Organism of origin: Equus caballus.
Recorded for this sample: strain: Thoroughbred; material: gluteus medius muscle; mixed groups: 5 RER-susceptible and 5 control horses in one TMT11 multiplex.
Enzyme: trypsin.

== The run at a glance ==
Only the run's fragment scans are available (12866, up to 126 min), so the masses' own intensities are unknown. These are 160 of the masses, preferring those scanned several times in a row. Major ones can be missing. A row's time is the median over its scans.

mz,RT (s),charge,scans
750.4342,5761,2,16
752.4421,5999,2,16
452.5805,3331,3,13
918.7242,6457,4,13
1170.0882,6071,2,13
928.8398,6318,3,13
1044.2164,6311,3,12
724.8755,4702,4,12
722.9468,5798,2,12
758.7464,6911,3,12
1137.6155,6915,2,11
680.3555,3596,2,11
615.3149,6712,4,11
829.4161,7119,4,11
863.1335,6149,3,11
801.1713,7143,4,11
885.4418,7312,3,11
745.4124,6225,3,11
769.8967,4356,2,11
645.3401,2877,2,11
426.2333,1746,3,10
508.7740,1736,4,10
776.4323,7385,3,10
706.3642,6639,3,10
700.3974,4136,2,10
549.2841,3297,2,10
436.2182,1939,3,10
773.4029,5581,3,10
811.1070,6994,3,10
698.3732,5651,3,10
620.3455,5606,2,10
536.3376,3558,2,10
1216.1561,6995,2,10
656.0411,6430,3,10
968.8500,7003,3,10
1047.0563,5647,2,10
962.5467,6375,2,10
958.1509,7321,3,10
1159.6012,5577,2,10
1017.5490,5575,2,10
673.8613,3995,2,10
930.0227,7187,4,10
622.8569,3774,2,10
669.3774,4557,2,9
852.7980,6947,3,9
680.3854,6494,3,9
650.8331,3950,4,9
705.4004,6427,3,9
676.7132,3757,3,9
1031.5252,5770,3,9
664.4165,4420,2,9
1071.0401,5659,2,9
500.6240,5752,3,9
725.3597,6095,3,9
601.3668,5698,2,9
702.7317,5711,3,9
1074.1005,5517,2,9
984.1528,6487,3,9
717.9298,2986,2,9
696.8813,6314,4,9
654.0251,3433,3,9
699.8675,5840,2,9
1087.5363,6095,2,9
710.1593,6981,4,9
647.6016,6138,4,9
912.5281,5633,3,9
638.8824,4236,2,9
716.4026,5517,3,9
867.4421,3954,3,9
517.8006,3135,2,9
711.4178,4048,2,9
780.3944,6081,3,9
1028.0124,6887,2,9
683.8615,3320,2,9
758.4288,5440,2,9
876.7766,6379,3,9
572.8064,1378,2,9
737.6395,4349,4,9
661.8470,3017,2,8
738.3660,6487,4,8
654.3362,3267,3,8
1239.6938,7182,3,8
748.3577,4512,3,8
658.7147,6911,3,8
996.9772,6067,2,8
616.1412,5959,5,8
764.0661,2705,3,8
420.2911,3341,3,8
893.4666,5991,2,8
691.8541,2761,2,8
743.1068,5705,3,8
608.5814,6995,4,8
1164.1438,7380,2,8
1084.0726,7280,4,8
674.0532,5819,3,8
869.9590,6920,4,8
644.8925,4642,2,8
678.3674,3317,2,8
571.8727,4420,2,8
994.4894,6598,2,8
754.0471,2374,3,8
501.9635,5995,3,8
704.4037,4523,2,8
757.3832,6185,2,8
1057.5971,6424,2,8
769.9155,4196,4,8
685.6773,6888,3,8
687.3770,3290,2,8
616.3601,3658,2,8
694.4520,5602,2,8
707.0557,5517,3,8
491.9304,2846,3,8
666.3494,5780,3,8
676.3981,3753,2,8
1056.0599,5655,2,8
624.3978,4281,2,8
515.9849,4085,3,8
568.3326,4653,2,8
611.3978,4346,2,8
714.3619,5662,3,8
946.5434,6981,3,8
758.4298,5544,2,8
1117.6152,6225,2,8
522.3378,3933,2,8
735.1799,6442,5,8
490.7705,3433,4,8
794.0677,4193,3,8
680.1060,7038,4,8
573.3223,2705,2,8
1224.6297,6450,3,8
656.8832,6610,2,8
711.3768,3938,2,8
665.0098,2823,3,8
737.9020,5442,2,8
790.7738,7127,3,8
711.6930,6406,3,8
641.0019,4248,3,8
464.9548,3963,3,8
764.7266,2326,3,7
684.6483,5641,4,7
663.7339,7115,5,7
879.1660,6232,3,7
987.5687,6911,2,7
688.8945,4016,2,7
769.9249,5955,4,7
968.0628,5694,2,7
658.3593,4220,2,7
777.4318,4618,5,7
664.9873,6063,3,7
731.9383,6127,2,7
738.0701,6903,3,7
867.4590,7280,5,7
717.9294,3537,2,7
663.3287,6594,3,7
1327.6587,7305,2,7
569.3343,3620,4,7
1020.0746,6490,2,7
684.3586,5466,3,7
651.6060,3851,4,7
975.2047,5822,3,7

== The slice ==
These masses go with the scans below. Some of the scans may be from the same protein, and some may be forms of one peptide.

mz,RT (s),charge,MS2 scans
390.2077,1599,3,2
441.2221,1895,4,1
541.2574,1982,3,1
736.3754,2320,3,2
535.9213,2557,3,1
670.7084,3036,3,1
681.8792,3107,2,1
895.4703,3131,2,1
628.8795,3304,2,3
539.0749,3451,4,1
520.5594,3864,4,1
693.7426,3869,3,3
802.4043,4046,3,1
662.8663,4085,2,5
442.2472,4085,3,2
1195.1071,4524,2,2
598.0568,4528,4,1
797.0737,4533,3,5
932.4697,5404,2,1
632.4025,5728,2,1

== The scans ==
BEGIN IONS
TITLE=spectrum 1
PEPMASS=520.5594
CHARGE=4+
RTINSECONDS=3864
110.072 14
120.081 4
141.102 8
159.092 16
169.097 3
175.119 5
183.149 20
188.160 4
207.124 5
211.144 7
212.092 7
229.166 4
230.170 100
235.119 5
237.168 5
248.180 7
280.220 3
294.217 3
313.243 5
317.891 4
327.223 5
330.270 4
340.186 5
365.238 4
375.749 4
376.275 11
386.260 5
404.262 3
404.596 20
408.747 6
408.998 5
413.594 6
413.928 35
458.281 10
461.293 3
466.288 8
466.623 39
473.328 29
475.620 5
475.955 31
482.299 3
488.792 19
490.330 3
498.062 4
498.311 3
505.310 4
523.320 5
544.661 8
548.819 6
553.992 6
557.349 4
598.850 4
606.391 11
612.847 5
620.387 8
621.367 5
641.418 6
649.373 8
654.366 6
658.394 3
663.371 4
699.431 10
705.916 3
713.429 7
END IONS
Peak assignments: 376.275 y1+, 473.328 y2+, 237.168 y2++, 641.418 y4+, 458.281 b2+, 557.349 b3+, 658.394 b4+, 548.819 b8++, 612.847 b9++, 663.371 b10++, 654.366 b10-H2O++, 230.170 whole tag
Sequence: [TMT6plex]-LDVTARPNQTLPAPK[TMT6plex]
Chance of being right: 90%
Lower-ranked matches: n/a
From: Myotilin (MYOT, A0A9L0SLA5)

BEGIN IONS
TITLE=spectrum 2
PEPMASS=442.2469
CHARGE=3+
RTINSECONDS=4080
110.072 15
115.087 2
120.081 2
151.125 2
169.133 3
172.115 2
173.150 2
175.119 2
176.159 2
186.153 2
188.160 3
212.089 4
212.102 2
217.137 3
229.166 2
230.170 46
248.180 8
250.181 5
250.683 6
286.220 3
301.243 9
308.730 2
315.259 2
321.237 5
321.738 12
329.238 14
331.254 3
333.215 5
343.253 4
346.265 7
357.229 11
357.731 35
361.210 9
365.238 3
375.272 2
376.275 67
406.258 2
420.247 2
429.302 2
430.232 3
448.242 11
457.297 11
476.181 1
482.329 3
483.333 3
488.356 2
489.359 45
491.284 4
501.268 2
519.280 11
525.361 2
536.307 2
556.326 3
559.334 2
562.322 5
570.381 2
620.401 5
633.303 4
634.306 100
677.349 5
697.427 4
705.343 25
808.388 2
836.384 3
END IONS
Peak assignments: 376.275 y1+, 489.359 y2+, 620.401 y3+, 361.210 b1+, 448.242 b2+, 519.280 b3+, 634.306 b4+, 705.343 b5+, 836.384 b6+, 430.232 b2-H2O+, 501.268 b3-H2O+, 333.215 a1+, 420.247 a2+, 491.284 a3+, 677.349 a5+, 808.388 a6+, 230.170 whole tag
Sequence: [TMT6plex]-MSADAMLK[TMT6plex]
Chance of being right: 99%
Lower-ranked matches: n/a
From: Troponin I, cardiac muscle (SYT8, A0A9L0RPV1)

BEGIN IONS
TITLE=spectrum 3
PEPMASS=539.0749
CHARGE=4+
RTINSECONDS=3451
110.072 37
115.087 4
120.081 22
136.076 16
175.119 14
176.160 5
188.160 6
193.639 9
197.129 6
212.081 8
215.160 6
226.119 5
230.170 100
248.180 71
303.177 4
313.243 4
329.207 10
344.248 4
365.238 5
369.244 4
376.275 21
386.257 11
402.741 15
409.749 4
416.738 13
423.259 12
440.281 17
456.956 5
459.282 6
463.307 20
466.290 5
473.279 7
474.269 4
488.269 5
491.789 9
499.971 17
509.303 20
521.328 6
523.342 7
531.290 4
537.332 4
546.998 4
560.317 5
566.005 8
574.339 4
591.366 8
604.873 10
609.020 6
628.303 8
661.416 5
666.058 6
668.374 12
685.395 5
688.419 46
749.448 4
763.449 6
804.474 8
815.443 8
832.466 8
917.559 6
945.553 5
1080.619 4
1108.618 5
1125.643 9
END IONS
Peak assignments: 376.275 y1+, 463.307 y2+, 591.366 y3+, 688.419 y4+, 523.342 y5++, 604.873 y6++, 661.416 y7++, 193.639 b1++, 685.395 b4+, 832.466 b5+, 416.738 b5++, 945.553 b6+, 473.279 b6++, 1108.618 b7+, 574.339 y3-NH3+, 440.281 b2-NH3+, 537.332 b3-NH3+, 668.374 b4-NH3+, 815.443 b5-NH3+, 804.474 a5+, 917.559 a6+, 1080.619 a7+, 120.081 immonium F, 136.076 immonium Y, 230.170 whole tag
Sequence: [TMT6plex]-RAPMFIYK[TMT6plex]PQSK[TMT6plex]
Chance of being right: 99%
Lower-ranked matches: n/a
From: Myotilin (MYOT, A0A9L0SLA5)

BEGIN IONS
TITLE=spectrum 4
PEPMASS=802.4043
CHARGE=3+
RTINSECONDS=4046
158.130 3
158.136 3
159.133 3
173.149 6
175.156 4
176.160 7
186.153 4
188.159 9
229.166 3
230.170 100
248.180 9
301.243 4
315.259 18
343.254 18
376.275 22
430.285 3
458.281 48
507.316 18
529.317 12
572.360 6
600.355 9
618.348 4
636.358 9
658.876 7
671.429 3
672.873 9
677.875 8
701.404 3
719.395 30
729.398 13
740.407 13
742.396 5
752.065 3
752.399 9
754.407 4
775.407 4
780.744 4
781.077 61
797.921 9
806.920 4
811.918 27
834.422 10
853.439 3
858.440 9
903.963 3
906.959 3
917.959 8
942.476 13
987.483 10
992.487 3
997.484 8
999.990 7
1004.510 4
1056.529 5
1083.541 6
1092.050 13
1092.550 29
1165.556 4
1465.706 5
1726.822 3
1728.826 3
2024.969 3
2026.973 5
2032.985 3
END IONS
Peak assignments: 376.275 y1+, 507.316 y2+, 636.358 y3+, 343.254 b1+, 458.281 b2+, 529.317 b3+, 600.355 b4+, 729.398 b5+, 858.440 b6+, 987.483 b7+, 672.873 b8++, 754.407 b9++, 811.918 b10++, 618.348 y3-H2O+, 719.395 y4-CH4SO+, 834.422 y5-CH4SO+, 997.484 y6-CH4SO+, 315.259 a1+, 430.285 a2+, 572.360 a4+, 701.404 a5+, 781.077 precursor-CH4SO+++, 230.170 whole tag
Sequence: [TMT6plex]-IDAAEEEK[TMT6plex]YDM[Oxidation]EMK[TMT6plex]
Chance of being right: 99%
Lower-ranked matches: n/a
From: Troponin I, cardiac muscle (SYT8, A0A9L0RPV1)

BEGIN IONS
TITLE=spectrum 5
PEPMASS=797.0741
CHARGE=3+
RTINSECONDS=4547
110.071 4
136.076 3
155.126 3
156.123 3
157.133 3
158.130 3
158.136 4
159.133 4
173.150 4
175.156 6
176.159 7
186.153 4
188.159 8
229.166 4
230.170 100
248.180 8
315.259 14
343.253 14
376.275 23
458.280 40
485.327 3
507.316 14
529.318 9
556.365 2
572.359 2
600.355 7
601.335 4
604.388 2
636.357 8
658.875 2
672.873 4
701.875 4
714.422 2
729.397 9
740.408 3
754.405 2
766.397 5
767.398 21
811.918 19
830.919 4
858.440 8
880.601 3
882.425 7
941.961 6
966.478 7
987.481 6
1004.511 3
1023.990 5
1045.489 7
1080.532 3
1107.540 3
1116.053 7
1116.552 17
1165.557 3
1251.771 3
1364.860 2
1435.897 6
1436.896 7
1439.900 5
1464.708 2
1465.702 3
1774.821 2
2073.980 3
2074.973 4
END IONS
Against scan 4, this peptide measures about 15.99 Da lighter. Recurring here: scan 4's b6+, b7+, b8++, b9++, b10++, y1+, y2+ and y3+.
Peak assignments: 376.275 y1+, 507.316 y2+, 636.357 y3+, 767.398 y4+, 882.425 y5+, 1045.489 y6+, 701.875 y7++, 766.397 y8++, 830.919 y9++, 966.478 y12++, 1023.990 y13++, 343.253 b1+, 458.280 b2+, 529.318 b3+, 600.355 b4+, 729.397 b5+, 858.440 b6+, 987.481 b7+, 672.873 b8++, 754.405 b9++, 811.918 b10++, 941.961 b12++, 315.259 a1+, 572.359 a4+, 136.076 immonium Y, 230.170 whole tag
Sequence: [TMT6plex]-IDAAEEEK[TMT6plex]YDMEMK[TMT6plex]
Chance of being right: 99%
Lower-ranked matches: n/a
From: Troponin I, cardiac muscle (SYT8, A0A9L0RPV1)
Probably co-isolated: [TMT6plex]-IEEIFK[TMT6plex]K[TMT6plex] (2+, m/z 797.51): 601.335 b3+, 714.422 b4+, 880.601 y3+, 1251.771 y6+

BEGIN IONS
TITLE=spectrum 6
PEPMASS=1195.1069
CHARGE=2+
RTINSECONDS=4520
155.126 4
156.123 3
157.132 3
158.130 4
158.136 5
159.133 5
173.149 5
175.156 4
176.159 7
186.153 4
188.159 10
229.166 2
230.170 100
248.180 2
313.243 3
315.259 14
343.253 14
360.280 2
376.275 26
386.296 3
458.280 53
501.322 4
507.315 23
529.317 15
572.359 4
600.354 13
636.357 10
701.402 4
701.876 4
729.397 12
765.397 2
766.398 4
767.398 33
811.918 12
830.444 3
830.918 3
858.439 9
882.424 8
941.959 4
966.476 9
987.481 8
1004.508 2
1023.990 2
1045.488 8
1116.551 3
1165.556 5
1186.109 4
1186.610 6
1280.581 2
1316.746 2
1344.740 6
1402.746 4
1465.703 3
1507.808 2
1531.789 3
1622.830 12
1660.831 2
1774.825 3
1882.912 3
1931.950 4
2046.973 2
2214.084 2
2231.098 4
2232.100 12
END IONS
Same neutral mass as scan 5, at another charge and at about the same time. Shared peaks include scan 5's y4+, y5+, y6+, y7++, y8++, y9++, y12++ and y13++.
Peak assignments: 376.275 y1+, 507.315 y2+, 636.357 y3+, 767.398 y4+, 882.424 y5+, 1045.488 y6+, 1402.746 y7+, 701.876 y7++, 1531.789 y8+, 766.398 y8++, 1660.831 y9+, 830.918 y9++, 1931.950 y12+, 966.476 y12++, 2046.973 y13+, 1023.990 y13++, 343.253 b1+, 458.280 b2+, 529.317 b3+, 600.354 b4+, 729.397 b5+, 858.439 b6+, 987.481 b7+, 1344.740 b8+, 1507.808 b9+, 1622.830 b10+, 811.918 b10++, 1882.912 b12+, 941.959 b12++, 315.259 a1+, 501.322 a3+, 572.359 a4+, 701.402 a5+, 830.444 a6+, 1316.746 a8+, 1186.109 precursor-H2O++, 1186.610 precursor-NH3++, 765.397 internal EK[TMT6plex]YD, 230.170 whole tag
Sequence: [TMT6plex]-IDAAEEEK[TMT6plex]YDMEMK[TMT6plex]
Chance of being right: 99%
Lower-ranked matches: n/a
From: Troponin I, cardiac muscle (SYT8, A0A9L0RPV1)

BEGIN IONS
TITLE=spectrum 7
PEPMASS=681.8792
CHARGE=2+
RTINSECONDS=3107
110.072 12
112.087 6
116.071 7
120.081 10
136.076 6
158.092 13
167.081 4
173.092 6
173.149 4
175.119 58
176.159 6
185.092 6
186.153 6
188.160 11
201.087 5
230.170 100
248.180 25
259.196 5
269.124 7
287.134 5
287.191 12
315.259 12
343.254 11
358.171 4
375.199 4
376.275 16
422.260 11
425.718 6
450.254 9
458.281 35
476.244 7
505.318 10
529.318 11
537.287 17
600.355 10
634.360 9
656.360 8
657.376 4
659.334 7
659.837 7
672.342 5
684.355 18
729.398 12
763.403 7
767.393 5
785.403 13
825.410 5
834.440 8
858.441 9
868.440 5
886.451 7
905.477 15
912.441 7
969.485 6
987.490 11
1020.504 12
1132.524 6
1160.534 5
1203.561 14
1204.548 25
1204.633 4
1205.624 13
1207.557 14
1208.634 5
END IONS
Against scan 6, this peptide measures about 1026.46 Da lighter. The peaks in common include scan 6's b1+, b2+, b3+, b4+, b5+, b6+, b7+ and y1+. Moved by the same mass: that scan's y12+ to 905.477 (y6+ here), y13+ to 1020.504 (y7+ here).
Peak assignments: 376.275 y1+, 505.318 y2+, 634.360 y3+, 763.403 y4+, 834.440 y5+, 905.477 y6+, 1020.504 y7+, 343.254 b1+, 458.281 b2+, 529.318 b3+, 600.355 b4+, 729.398 b5+, 858.441 b6+, 987.490 b7+, 315.259 a1+, 230.170 whole tag
Sequence: [TMT6plex]-IDAAEEEK[TMT6plex]
Chance of being right: 99%
Lower-ranked matches: n/a
From: Troponin I, cardiac muscle (SYT8, A0A9L0RPV1)
Probably co-isolated: [TMT6plex]-GYSFTTTAER (2+, m/z 681.35): 175.119 y1+, 375.199 y3+, 450.254 b2+, 476.244 y4+, 537.287 b3+, 684.355 b4+, 785.403 b5+, 825.410 y7+, 886.451 b6+, 912.441 y8+

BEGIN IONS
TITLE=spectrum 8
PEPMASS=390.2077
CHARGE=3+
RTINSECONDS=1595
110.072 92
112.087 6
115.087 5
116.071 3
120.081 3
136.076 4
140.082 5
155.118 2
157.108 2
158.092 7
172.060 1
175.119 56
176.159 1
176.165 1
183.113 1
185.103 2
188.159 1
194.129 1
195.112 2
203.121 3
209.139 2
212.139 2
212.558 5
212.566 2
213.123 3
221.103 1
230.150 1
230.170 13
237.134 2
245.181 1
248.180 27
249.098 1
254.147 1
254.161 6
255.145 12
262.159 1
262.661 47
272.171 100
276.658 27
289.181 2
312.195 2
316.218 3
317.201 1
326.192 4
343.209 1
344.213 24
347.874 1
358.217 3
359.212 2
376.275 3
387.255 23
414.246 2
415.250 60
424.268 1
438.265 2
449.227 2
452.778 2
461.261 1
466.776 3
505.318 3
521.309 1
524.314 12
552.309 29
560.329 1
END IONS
Peak assignments: 175.119 y1+, 272.171 y2+, 344.213 b1+, 415.250 b2+, 552.309 b3+, 276.658 b3++, 326.192 b4++, 449.227 b6++, 157.108 y1-H2O+, 158.092 y1-NH3+, 254.161 y2-H2O+, 255.145 y2-NH3+, 316.218 a1+, 387.255 a2+, 524.314 a3+, 209.139 internal HV-CO, 237.134 internal HV, 110.072 immonium H, 112.087 immonium R-NH3, 230.170 whole tag
Sequence: [TMT6plex]-NAHVMDPR
Chance of being right: 99%
Lower-ranked matches: n/a
From: NADH dehydrogenase [ubiquinone] 1 alpha subcomplex subunit 6 (NDUFA6, A0A9L0T724)

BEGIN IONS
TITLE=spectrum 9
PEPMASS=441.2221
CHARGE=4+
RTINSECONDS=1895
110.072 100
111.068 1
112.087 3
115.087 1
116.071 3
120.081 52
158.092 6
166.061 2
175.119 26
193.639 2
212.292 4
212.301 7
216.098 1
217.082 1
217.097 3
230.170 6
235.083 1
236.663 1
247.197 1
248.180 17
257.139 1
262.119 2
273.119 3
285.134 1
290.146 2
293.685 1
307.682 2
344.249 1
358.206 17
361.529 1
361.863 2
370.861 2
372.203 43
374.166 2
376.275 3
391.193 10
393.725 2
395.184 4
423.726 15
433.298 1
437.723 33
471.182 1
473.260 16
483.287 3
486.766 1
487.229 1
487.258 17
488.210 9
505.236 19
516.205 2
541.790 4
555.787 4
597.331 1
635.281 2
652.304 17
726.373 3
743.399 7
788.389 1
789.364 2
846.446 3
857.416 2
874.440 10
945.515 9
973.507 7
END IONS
Peak assignments: 175.119 y1+, 290.146 y2+, 391.193 y3+, 505.236 y4+, 652.304 y5+, 789.364 y6+, 395.184 y6++, 193.639 b1++, 307.682 b3++, 743.399 b4+, 372.203 b4++, 874.440 b5+, 437.723 b5++, 973.507 b6+, 487.258 b6++, 555.787 b7++, 370.861 b7+++, 158.092 y1-NH3+, 273.119 y2-NH3+, 374.166 y3-NH3+, 487.229 y4-H2O+, 488.210 y4-NH3+, 635.281 y5-NH3+, 483.287 b2-NH3+, 597.331 b3-NH3+, 726.373 b4-NH3+, 857.416 b5-NH3+, 846.446 a5+, 945.515 a6+, 216.098 internal NT, 217.082 internal TD, 257.139 internal HF-CO, 262.119 internal FN, 285.134 internal HF, 110.072 immonium H, 112.087 immonium R-NH3, 120.081 immonium F, 230.170 whole tag
Sequence: [TMT6plex]-RNNEMVHFNTDR
Chance of being right: 99%
Lower-ranked matches: n/a
From: Myotilin (MYOT, A0A9L0SLA5)

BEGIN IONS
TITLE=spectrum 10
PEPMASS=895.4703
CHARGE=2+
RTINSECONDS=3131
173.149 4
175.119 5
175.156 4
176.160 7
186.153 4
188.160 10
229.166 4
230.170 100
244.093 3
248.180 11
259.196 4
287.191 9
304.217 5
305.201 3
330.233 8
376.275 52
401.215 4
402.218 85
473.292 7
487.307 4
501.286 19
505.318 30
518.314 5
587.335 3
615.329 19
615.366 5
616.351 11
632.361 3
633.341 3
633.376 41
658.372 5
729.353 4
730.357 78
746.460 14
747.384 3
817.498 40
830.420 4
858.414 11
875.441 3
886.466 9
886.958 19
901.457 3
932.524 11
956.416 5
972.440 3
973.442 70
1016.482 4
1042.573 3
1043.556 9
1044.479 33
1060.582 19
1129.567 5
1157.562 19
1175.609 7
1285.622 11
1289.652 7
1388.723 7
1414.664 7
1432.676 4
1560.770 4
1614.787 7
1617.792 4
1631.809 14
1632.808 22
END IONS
Peak assignments: 376.275 y1+, 505.318 y2+, 633.376 y3+, 746.460 y4+, 817.498 y5+, 932.524 y6+, 1060.582 y7+, 1175.609 y8+, 1289.652 y9+, 1388.723 y10+, 287.191 b1+, 402.218 b2+, 501.286 b3+, 615.329 b4+, 730.357 b5+, 858.414 b6+, 973.442 b7+, 1044.479 b8+, 1157.562 b9+, 1285.622 b10+, 1414.664 b11+, 487.307 y2-H2O+, 615.366 y3-H2O+, 616.351 y3-NH3+, 1042.573 y7-H2O+, 1043.556 y7-NH3+, 956.416 b7-NH3+, 259.196 a1+, 473.292 a3+, 587.335 a4+, 830.420 a6+, 1016.482 a8+, 1129.567 a9+, 886.466 precursor-H2O++, 886.958 precursor-NH3++, 244.093 internal DQ, 230.170 whole tag
Sequence: [TMT6plex]-GDVNDQDAIQEK[TMT6plex]
Chance of being right: 99%
Lower-ranked matches: n/a
From: Myotilin (MYOT, A0A9L0SLA5)

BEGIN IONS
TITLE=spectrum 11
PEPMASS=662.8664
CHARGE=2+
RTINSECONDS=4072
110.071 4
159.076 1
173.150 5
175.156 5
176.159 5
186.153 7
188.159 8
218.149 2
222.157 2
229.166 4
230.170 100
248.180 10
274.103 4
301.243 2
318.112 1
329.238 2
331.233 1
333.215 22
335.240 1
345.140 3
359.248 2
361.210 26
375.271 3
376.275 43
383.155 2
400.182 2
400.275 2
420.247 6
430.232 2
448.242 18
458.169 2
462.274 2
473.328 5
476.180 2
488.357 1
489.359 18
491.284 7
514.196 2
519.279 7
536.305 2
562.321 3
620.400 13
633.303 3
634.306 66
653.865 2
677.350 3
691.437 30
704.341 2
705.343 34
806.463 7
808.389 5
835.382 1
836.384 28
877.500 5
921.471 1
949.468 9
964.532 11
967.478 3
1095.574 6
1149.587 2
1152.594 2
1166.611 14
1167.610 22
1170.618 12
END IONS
Same neutral mass as scan 2, at another charge and at about the same time. Shared peaks include scan 2's b2+, b3+, b4+, b5+, b6+, y1+, y2+ and y3+.
Peak assignments: 376.275 y1+, 489.359 y2+, 620.400 y3+, 691.437 y4+, 806.463 y5+, 877.500 y6+, 964.532 y7+, 361.210 b1+, 448.242 b2+, 519.279 b3+, 634.306 b4+, 705.343 b5+, 836.384 b6+, 949.468 b7+, 359.248 y1-NH3+, 430.232 b2-H2O+, 333.215 a1+, 420.247 a2+, 491.284 a3+, 677.350 a5+, 808.389 a6+, 921.471 a7+, 653.865 precursor-H2O++, 159.076 internal SA, 274.103 internal SAD, 318.112 internal DAM, 345.140 internal SADA, 230.170 whole tag
Sequence: [TMT6plex]-MSADAMLK[TMT6plex]
Chance of being right: 99%
Lower-ranked matches: n/a
From: Troponin I, cardiac muscle (SYT8, A0A9L0RPV1)

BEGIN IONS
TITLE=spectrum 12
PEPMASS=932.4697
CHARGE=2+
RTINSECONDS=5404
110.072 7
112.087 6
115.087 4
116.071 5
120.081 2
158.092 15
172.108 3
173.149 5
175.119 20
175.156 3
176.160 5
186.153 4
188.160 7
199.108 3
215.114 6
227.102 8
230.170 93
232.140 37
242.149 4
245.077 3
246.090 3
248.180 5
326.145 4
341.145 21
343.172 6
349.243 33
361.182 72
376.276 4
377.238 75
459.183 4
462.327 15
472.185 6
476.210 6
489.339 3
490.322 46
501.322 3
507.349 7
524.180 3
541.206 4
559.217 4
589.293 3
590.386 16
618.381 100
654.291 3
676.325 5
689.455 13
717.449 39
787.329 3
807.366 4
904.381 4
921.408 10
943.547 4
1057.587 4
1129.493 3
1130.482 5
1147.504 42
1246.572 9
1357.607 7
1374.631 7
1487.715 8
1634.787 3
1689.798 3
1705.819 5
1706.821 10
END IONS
Peak assignments: 175.119 y1+, 232.140 y2+, 361.182 y3+, 476.210 y4+, 589.293 y5+, 676.325 y6+, 807.366 y7+, 921.408 y8+, 1147.504 y10+, 1246.572 y11+, 1374.631 y12+, 1487.715 y13+, 377.238 b1+, 490.322 b2+, 618.381 b3+, 717.449 b4+, 943.547 b6+, 1057.587 b7+, 158.092 y1-NH3+, 215.114 y2-NH3+, 343.172 y3-H2O+, 459.183 y4-NH3+, 904.381 y8-NH3+, 1129.493 y10-H2O+, 1130.482 y10-NH3+, 1357.607 y12-NH3+, 349.243 a1+, 462.327 a2+, 590.386 a3+, 689.455 a4+, 199.108 internal PE-CO, 227.102 internal PE, 242.149 internal IQ, 245.077 internal DE, 246.090 internal NM, 341.145 internal PEN, 472.185 internal PENM, 559.217 internal PENMS, 112.087 immonium R-NH3, 120.081 immonium F, 230.170 whole tag
Sequence: [TMT6plex]-FIQVPENMSIDEGR
Chance of being right: 99%
Lower-ranked matches: n/a
From: Myotilin (MYOT, A0A9L0SLA5)

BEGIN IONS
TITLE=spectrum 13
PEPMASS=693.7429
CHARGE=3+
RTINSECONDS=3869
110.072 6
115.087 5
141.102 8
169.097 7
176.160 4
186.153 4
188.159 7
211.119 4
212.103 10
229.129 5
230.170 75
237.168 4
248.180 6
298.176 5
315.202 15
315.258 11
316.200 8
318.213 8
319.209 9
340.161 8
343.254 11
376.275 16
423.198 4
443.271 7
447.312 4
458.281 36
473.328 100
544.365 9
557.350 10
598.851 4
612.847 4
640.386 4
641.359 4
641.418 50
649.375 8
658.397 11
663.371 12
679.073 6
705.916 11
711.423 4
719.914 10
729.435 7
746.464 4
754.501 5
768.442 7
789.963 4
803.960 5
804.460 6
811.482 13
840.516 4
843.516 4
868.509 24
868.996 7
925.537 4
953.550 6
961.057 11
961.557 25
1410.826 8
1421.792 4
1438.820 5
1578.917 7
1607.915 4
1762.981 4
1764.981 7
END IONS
The same neutral mass as scan 1, in a different charge state and at about the same time. Shared peaks include that scan's b3+, b4+, b9++, b10++, y1+, y2+, y2++ and y4+.
Peak assignments: 376.275 y1+, 473.328 y2+, 237.168 y2++, 544.365 y3+, 641.418 y4+, 754.501 y5+, 711.423 y11++, 811.482 y13++, 868.996 y14++, 343.254 b1+, 458.281 b2+, 557.350 b3+, 658.397 b4+, 729.435 b5+, 443.271 b6++, 612.847 b9++, 663.371 b10++, 1438.820 b11+, 719.914 b11++, 768.442 b12++, 803.960 b13++, 640.386 b4-H2O+, 868.509 b6-NH3+, 1421.792 b11-NH3+, 315.258 a1+, 1410.826 a11+, 141.102 internal PA-CO, 169.097 internal PA, 212.103 internal PN, 340.161 internal PNQ, 230.170 whole tag, 804.460 b13++ iso1
Sequence: [TMT6plex]-LDVTARPNQTLPAPK[TMT6plex]
Chance of being right: 99%
Lower-ranked matches: n/a
From: Myotilin (MYOT, A0A9L0SLA5)

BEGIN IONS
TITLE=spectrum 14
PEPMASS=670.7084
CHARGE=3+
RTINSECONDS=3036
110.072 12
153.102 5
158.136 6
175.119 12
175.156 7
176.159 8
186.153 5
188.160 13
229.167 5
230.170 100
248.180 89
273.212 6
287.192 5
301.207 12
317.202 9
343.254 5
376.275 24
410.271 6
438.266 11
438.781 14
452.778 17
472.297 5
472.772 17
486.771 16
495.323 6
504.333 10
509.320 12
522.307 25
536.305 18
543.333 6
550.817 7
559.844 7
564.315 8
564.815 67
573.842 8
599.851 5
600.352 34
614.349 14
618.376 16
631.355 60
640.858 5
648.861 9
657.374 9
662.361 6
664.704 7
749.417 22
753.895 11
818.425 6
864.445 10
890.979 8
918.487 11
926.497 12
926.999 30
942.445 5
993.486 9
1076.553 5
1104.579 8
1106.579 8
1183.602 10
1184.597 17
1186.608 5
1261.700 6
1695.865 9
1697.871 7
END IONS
Peak assignments: 376.275 y1+, 504.333 y2+, 618.376 y3+, 749.417 y4+, 864.445 y5+, 993.486 y6+, 1106.579 y7+, 317.202 b1+, 452.778 b4++, 509.320 b5++, 573.842 b6++, 1261.700 b7+, 631.355 b7++, 753.895 b9++, 664.704 precursor-H2O+++, 230.170 whole tag
Sequence: [TMT6plex]-STK[TMT6plex]ELEDMNQK[TMT6plex]
Chance of being right: 99%
Lower-ranked matches: n/a
From: Troponin I, cardiac muscle (SYT8, A0A9L0RPV1)

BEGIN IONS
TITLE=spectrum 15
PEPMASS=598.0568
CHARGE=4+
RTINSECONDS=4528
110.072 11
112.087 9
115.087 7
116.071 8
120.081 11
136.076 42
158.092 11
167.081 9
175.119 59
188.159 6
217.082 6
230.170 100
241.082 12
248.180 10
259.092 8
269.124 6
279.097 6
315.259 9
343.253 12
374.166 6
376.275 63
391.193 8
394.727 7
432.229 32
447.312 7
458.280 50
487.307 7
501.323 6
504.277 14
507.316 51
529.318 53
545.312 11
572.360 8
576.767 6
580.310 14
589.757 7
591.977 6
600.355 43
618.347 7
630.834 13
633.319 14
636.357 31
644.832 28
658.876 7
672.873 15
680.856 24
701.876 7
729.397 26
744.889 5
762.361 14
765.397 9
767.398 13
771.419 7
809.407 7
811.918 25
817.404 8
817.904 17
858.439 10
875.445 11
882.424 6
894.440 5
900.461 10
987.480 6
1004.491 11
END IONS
The same neutral mass as scan 6, in a different charge state and at about the same time. Recurring here: that scan's b7+, b10++, y1+, y2+, y3+, y4+, y5+ and y7++.
Peak assignments: 376.275 y1+, 507.316 y2+, 636.357 y3+, 767.398 y4+, 882.424 y5+, 701.876 y7++, 343.253 b1+, 458.280 b2+, 529.318 b3+, 600.355 b4+, 729.397 b5+, 858.439 b6+, 987.480 b7+, 672.873 b8++, 811.918 b10++, 618.347 y3-H2O+, 315.259 a1+, 501.323 a3+, 572.360 a4+, 241.082 internal EE-H2O, 259.092 internal EE, 279.097 internal YD, 487.307 internal EK[TMT6plex], 765.397 internal EK[TMT6plex]YD, 136.076 immonium Y, 230.170 whole tag
Sequence: [TMT6plex]-IDAAEEEK[TMT6plex]YDMEMK[TMT6plex]
Chance of being right: 99%
Lower-ranked matches: n/a
From: Troponin I, cardiac muscle (SYT8, A0A9L0RPV1)

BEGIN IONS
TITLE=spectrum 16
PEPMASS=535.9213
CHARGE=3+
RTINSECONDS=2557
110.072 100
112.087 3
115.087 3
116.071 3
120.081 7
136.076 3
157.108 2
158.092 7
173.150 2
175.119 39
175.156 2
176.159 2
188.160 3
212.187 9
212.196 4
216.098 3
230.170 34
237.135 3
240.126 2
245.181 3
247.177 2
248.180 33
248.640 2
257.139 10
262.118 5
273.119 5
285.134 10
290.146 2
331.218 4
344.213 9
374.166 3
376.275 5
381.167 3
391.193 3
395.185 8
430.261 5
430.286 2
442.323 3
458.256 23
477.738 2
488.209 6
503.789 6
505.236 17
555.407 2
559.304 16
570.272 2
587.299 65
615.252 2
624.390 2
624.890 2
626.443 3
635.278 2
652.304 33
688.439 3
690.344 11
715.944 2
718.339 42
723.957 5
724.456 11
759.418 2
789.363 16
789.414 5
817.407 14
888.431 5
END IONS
Against scan 9, this peptide measures about 156.12 Da lighter. Recurring here: that scan's y1+, y2+, y3+, y4+, y5+, y6+ and y6++. Shifted by that mass, divided by the ion's charge: scan 9's b5+ to 718.339 (b4+ here), b6+ to 817.407 (b5+ here), b7++ to 477.738 (b6++ here).
Peak assignments: 175.119 y1+, 290.146 y2+, 391.193 y3+, 505.236 y4+, 652.304 y5+, 789.363 y6+, 395.185 y6++, 888.431 y7+, 344.213 b1+, 458.256 b2+, 587.299 b3+, 718.339 b4+, 817.407 b5+, 477.738 b6++, 157.108 y1-H2O+, 158.092 y1-NH3+, 273.119 y2-NH3+, 374.166 y3-NH3+, 488.209 y4-NH3+, 635.278 y5-NH3+, 570.272 b3-NH3+, 430.261 a2+, 559.304 a3+, 690.344 a4+, 789.414 a5+, 216.098 internal NT, 237.135 internal VH, 257.139 internal HF-CO, 262.118 internal FN, 285.134 internal HF, 110.072 immonium H, 112.087 immonium R-NH3, 120.081 immonium F, 230.170 whole tag
Sequence: [TMT6plex]-NNEMVHFNTDR
Chance of being right: 99%
Lower-ranked matches: n/a
From: Myotilin (MYOT, A0A9L0SLA5)

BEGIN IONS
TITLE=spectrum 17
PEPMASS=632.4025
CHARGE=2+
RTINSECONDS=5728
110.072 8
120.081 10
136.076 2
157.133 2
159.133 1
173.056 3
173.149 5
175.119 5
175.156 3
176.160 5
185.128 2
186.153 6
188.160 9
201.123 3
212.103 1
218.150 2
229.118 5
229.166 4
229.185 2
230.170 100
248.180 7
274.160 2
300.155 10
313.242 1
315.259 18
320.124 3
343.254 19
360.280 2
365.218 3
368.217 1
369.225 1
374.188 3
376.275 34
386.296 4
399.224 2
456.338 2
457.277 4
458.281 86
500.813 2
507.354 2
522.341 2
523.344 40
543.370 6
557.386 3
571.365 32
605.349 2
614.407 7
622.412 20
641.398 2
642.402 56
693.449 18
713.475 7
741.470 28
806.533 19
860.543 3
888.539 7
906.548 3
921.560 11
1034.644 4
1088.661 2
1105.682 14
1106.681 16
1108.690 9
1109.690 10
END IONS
Peak assignments: 376.275 y1+, 523.344 y2+, 622.412 y3+, 693.449 y4+, 806.533 y5+, 921.560 y6+, 343.254 b1+, 458.281 b2+, 571.365 b3+, 642.402 b4+, 741.470 b5+, 888.539 b6+, 315.259 a1+, 543.370 a3+, 614.407 a4+, 713.475 a5+, 860.543 a6+, 157.133 internal LA-CO, 185.128 internal LA, 201.123 internal DL-CO, 229.118 internal DL, 300.155 internal DLA, 399.224 internal DLAV, 120.081 immonium F, 230.170 whole tag
Sequence: [TMT6plex]-LDLAVFK[TMT6plex]
Chance of being right: 99%
Lower-ranked matches: n/a
From: 2-oxoglutarate dehydrogenase complex component E1 (OGDH, A0A9L0RI99)

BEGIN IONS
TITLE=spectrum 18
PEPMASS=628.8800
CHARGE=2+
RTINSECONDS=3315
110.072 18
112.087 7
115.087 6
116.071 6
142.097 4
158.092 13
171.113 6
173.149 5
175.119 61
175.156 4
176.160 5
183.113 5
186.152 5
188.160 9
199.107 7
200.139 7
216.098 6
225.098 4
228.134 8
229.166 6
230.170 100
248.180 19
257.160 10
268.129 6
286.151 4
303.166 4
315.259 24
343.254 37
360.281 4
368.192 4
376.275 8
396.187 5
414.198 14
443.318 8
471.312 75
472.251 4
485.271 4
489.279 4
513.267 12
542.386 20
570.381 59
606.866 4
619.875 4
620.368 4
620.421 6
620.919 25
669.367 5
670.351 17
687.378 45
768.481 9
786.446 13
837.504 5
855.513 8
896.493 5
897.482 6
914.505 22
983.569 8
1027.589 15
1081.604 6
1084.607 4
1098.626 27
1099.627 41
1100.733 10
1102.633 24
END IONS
Peak assignments: 175.119 y1+, 489.279 y4+, 687.378 y6+, 786.446 y7+, 914.505 y8+, 343.254 b1+, 471.312 b2+, 570.381 b3+, 768.481 b5+, 855.513 b6+, 983.569 b7+, 158.092 y1-NH3+, 257.160 y2-NH3+, 472.251 y4-NH3+, 669.367 y6-H2O+, 670.351 y6-NH3+, 896.493 y8-H2O+, 897.482 y8-NH3+, 837.504 b6-H2O+, 315.259 a1+, 443.318 a2+, 542.386 a3+, 619.875 precursor-H2O++, 620.368 precursor-NH3++, 171.113 internal PT-CO, 199.107 internal PT, 200.139 internal QV-CO, 216.098 internal SQ, 228.134 internal QV, 414.198 internal PTSQ, 513.267 internal PTSQV, 112.087 immonium R-NH3, 230.170 whole tag
Sequence: [TMT6plex]-LQVPTSQVR
Chance of being right: 99%
Lower-ranked matches: n/a
From: Myotilin (MYOT, A0A9L0SLA5)

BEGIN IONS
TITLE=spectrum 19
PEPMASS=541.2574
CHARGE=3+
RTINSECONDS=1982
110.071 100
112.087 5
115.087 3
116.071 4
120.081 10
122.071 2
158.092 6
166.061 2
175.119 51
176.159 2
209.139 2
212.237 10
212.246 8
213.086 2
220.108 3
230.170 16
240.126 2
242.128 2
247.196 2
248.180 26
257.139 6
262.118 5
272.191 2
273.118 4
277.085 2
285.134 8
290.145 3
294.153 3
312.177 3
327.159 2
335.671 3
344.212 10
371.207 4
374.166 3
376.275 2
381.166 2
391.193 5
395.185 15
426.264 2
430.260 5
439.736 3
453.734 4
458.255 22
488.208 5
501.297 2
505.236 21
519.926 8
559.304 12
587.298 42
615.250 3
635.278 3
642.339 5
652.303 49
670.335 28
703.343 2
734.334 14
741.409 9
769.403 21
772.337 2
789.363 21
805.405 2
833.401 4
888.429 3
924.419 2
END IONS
Relative to scan 16, the neutral mass is about 16.01 Da heavier. The peaks in common include scan 16's y1+, y2+, y3+, y4+, y5+, y6+, y6++ and y7+. Moved by the same mass: scan 16's b4+ to 734.334, b5+ to 833.401.
Peak assignments: 175.119 y1+, 290.145 y2+, 391.193 y3+, 505.236 y4+, 652.303 y5+, 789.363 y6+, 395.185 y6++, 888.429 y7+, 344.212 b1+, 458.255 b2+, 587.298 b3+, 734.334 b4+, 833.401 b5+, 158.092 y1-NH3+, 273.118 y2-NH3+, 374.166 y3-NH3+, 488.208 y4-NH3+, 635.278 y5-NH3+, 772.337 y6-NH3+, 670.335 b4-CH4SO+, 769.403 b5-CH4SO+, 430.260 a2+, 559.304 a3+, 805.405 a5+, 519.926 precursor-CH4SO+++, 257.139 internal HF-CO, 262.118 internal FN, 277.085 internal EM[Oxidation], 285.134 internal HF, 110.071 immonium H, 112.087 immonium R-NH3, 120.081 immonium F, 230.170 whole tag
Sequence: [TMT6plex]-NNEM[Oxidation]VHFNTDR
Chance of being right: 99%
Lower-ranked matches: n/a
From: Myotilin (MYOT, A0A9L0SLA5)

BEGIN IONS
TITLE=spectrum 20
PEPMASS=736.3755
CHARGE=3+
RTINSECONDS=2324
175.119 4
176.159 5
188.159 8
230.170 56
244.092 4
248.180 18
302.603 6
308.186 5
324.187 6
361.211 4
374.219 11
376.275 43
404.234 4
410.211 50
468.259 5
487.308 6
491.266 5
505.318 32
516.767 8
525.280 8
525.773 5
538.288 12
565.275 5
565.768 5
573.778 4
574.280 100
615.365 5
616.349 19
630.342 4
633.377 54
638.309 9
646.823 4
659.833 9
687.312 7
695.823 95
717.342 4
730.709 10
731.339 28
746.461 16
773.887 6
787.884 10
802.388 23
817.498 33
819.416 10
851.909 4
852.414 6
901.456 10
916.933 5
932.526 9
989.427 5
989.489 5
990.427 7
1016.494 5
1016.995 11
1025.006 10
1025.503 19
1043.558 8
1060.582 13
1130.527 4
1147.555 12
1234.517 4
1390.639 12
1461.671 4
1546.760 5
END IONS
Against scan 10, the neutral mass is about 417.18 Da heavier. Shared peaks include scan 10's y1+, y2+, y3+, y4+, y5+, y6+ and y7+. Shifted by that mass: that scan's b2+ to 819.416 (b6+ here), b5+ to 1147.555 (b9+ here), b7+ to 1390.639 (b11+ here), b8+ to 1461.671 (b12+ here).
Peak assignments: 376.275 y1+, 505.318 y2+, 633.377 y3+, 746.461 y4+, 817.498 y5+, 932.526 y6+, 1060.582 y7+, 404.234 b2+, 491.266 b3+, 324.187 b4++, 819.416 b6+, 410.211 b6++, 516.767 b8++, 1147.555 b9+, 574.280 b9++, 638.309 b10++, 1390.639 b11+, 695.823 b11++, 1461.671 b12+, 731.339 b12++, 787.884 b13++, 851.909 b14++, 487.308 y2-H2O+, 615.365 y3-H2O+, 616.349 y3-NH3+, 308.186 y3-H2O++, 1043.558 y7-NH3+, 630.342 b4-NH3+, 802.388 b6-NH3+, 901.456 b7-NH3+, 1130.527 b9-NH3+, 565.275 b9-H2O++, 565.768 b9-NH3++, 687.312 b11-NH3++, 730.709 precursor-NH3+++, 244.092 internal DQ, 230.170 whole tag, 852.414 b14++ iso1
Sequence: [TMT6plex]-SSSRGDVNDQDAIQEK[TMT6plex]
Chance of being right: 99%
Lower-ranked matches: n/a
From: Myotilin (MYOT, A0A9L0SLA5)

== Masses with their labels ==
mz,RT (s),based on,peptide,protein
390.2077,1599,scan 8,[TMT6plex]-NAHVMDPR,NDUFA6
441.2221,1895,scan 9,[TMT6plex]-RNNEMVHFNTDR,MYOT
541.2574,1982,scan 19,[TMT6plex]-NNEM[Oxidation]VHFNTDR,MYOT
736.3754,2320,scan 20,[TMT6plex]-SSSRGDVNDQDAIQEK[TMT6plex],MYOT
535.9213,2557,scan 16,[TMT6plex]-NNEMVHFNTDR,MYOT
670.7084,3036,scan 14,[TMT6plex]-STK[TMT6plex]ELEDMNQK[TMT6plex],SYT8
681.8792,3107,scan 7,[TMT6plex]-IDAAEEEK[TMT6plex],SYT8
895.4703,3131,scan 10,[TMT6plex]-GDVNDQDAIQEK[TMT6plex],MYOT
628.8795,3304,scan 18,[TMT6plex]-LQVPTSQVR,MYOT
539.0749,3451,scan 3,[TMT6plex]-RAPMFIYK[TMT6plex]PQSK[TMT6plex],MYOT
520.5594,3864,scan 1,[TMT6plex]-LDVTARPNQTLPAPK[TMT6plex],MYOT
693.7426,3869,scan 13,[TMT6plex]-LDVTARPNQTLPAPK[TMT6plex],MYOT
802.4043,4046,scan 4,[TMT6plex]-IDAAEEEK[TMT6plex]YDM[Oxidation]EMK[TMT6plex],SYT8
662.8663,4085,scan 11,[TMT6plex]-MSADAMLK[TMT6plex],SYT8
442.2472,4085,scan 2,[TMT6plex]-MSADAMLK[TMT6plex],SYT8
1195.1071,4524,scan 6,[TMT6plex]-IDAAEEEK[TMT6plex]YDMEMK[TMT6plex],SYT8
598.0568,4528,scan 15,[TMT6plex]-IDAAEEEK[TMT6plex]YDMEMK[TMT6plex],SYT8
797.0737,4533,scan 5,[TMT6plex]-IDAAEEEK[TMT6plex]YDMEMK[TMT6plex],SYT8
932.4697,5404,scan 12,[TMT6plex]-FIQVPENMSIDEGR,MYOT
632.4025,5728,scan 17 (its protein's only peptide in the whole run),[TMT6plex]-LDLAVFK[TMT6plex],OGDH (rests on one peptide)

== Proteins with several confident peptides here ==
- Scans 1, 3, 9, 10, 12, 13, 16, 18, 19 and 20: 8 peptides of Myotilin (MYOT, A0A9L0SLA5). These scans cover residues 530-538, 541-556, 562-575, 657-668, 694-705 and 748-762 of its 808 residues.
- Scans 2, 4, 5, 6, 7, 11, 14 and 15: 4 peptides of Troponin I, cardiac muscle (SYT8, A0A9L0RPV1). These scans cover residues 367-380, 384-394 and 412-419 of its 477 residues.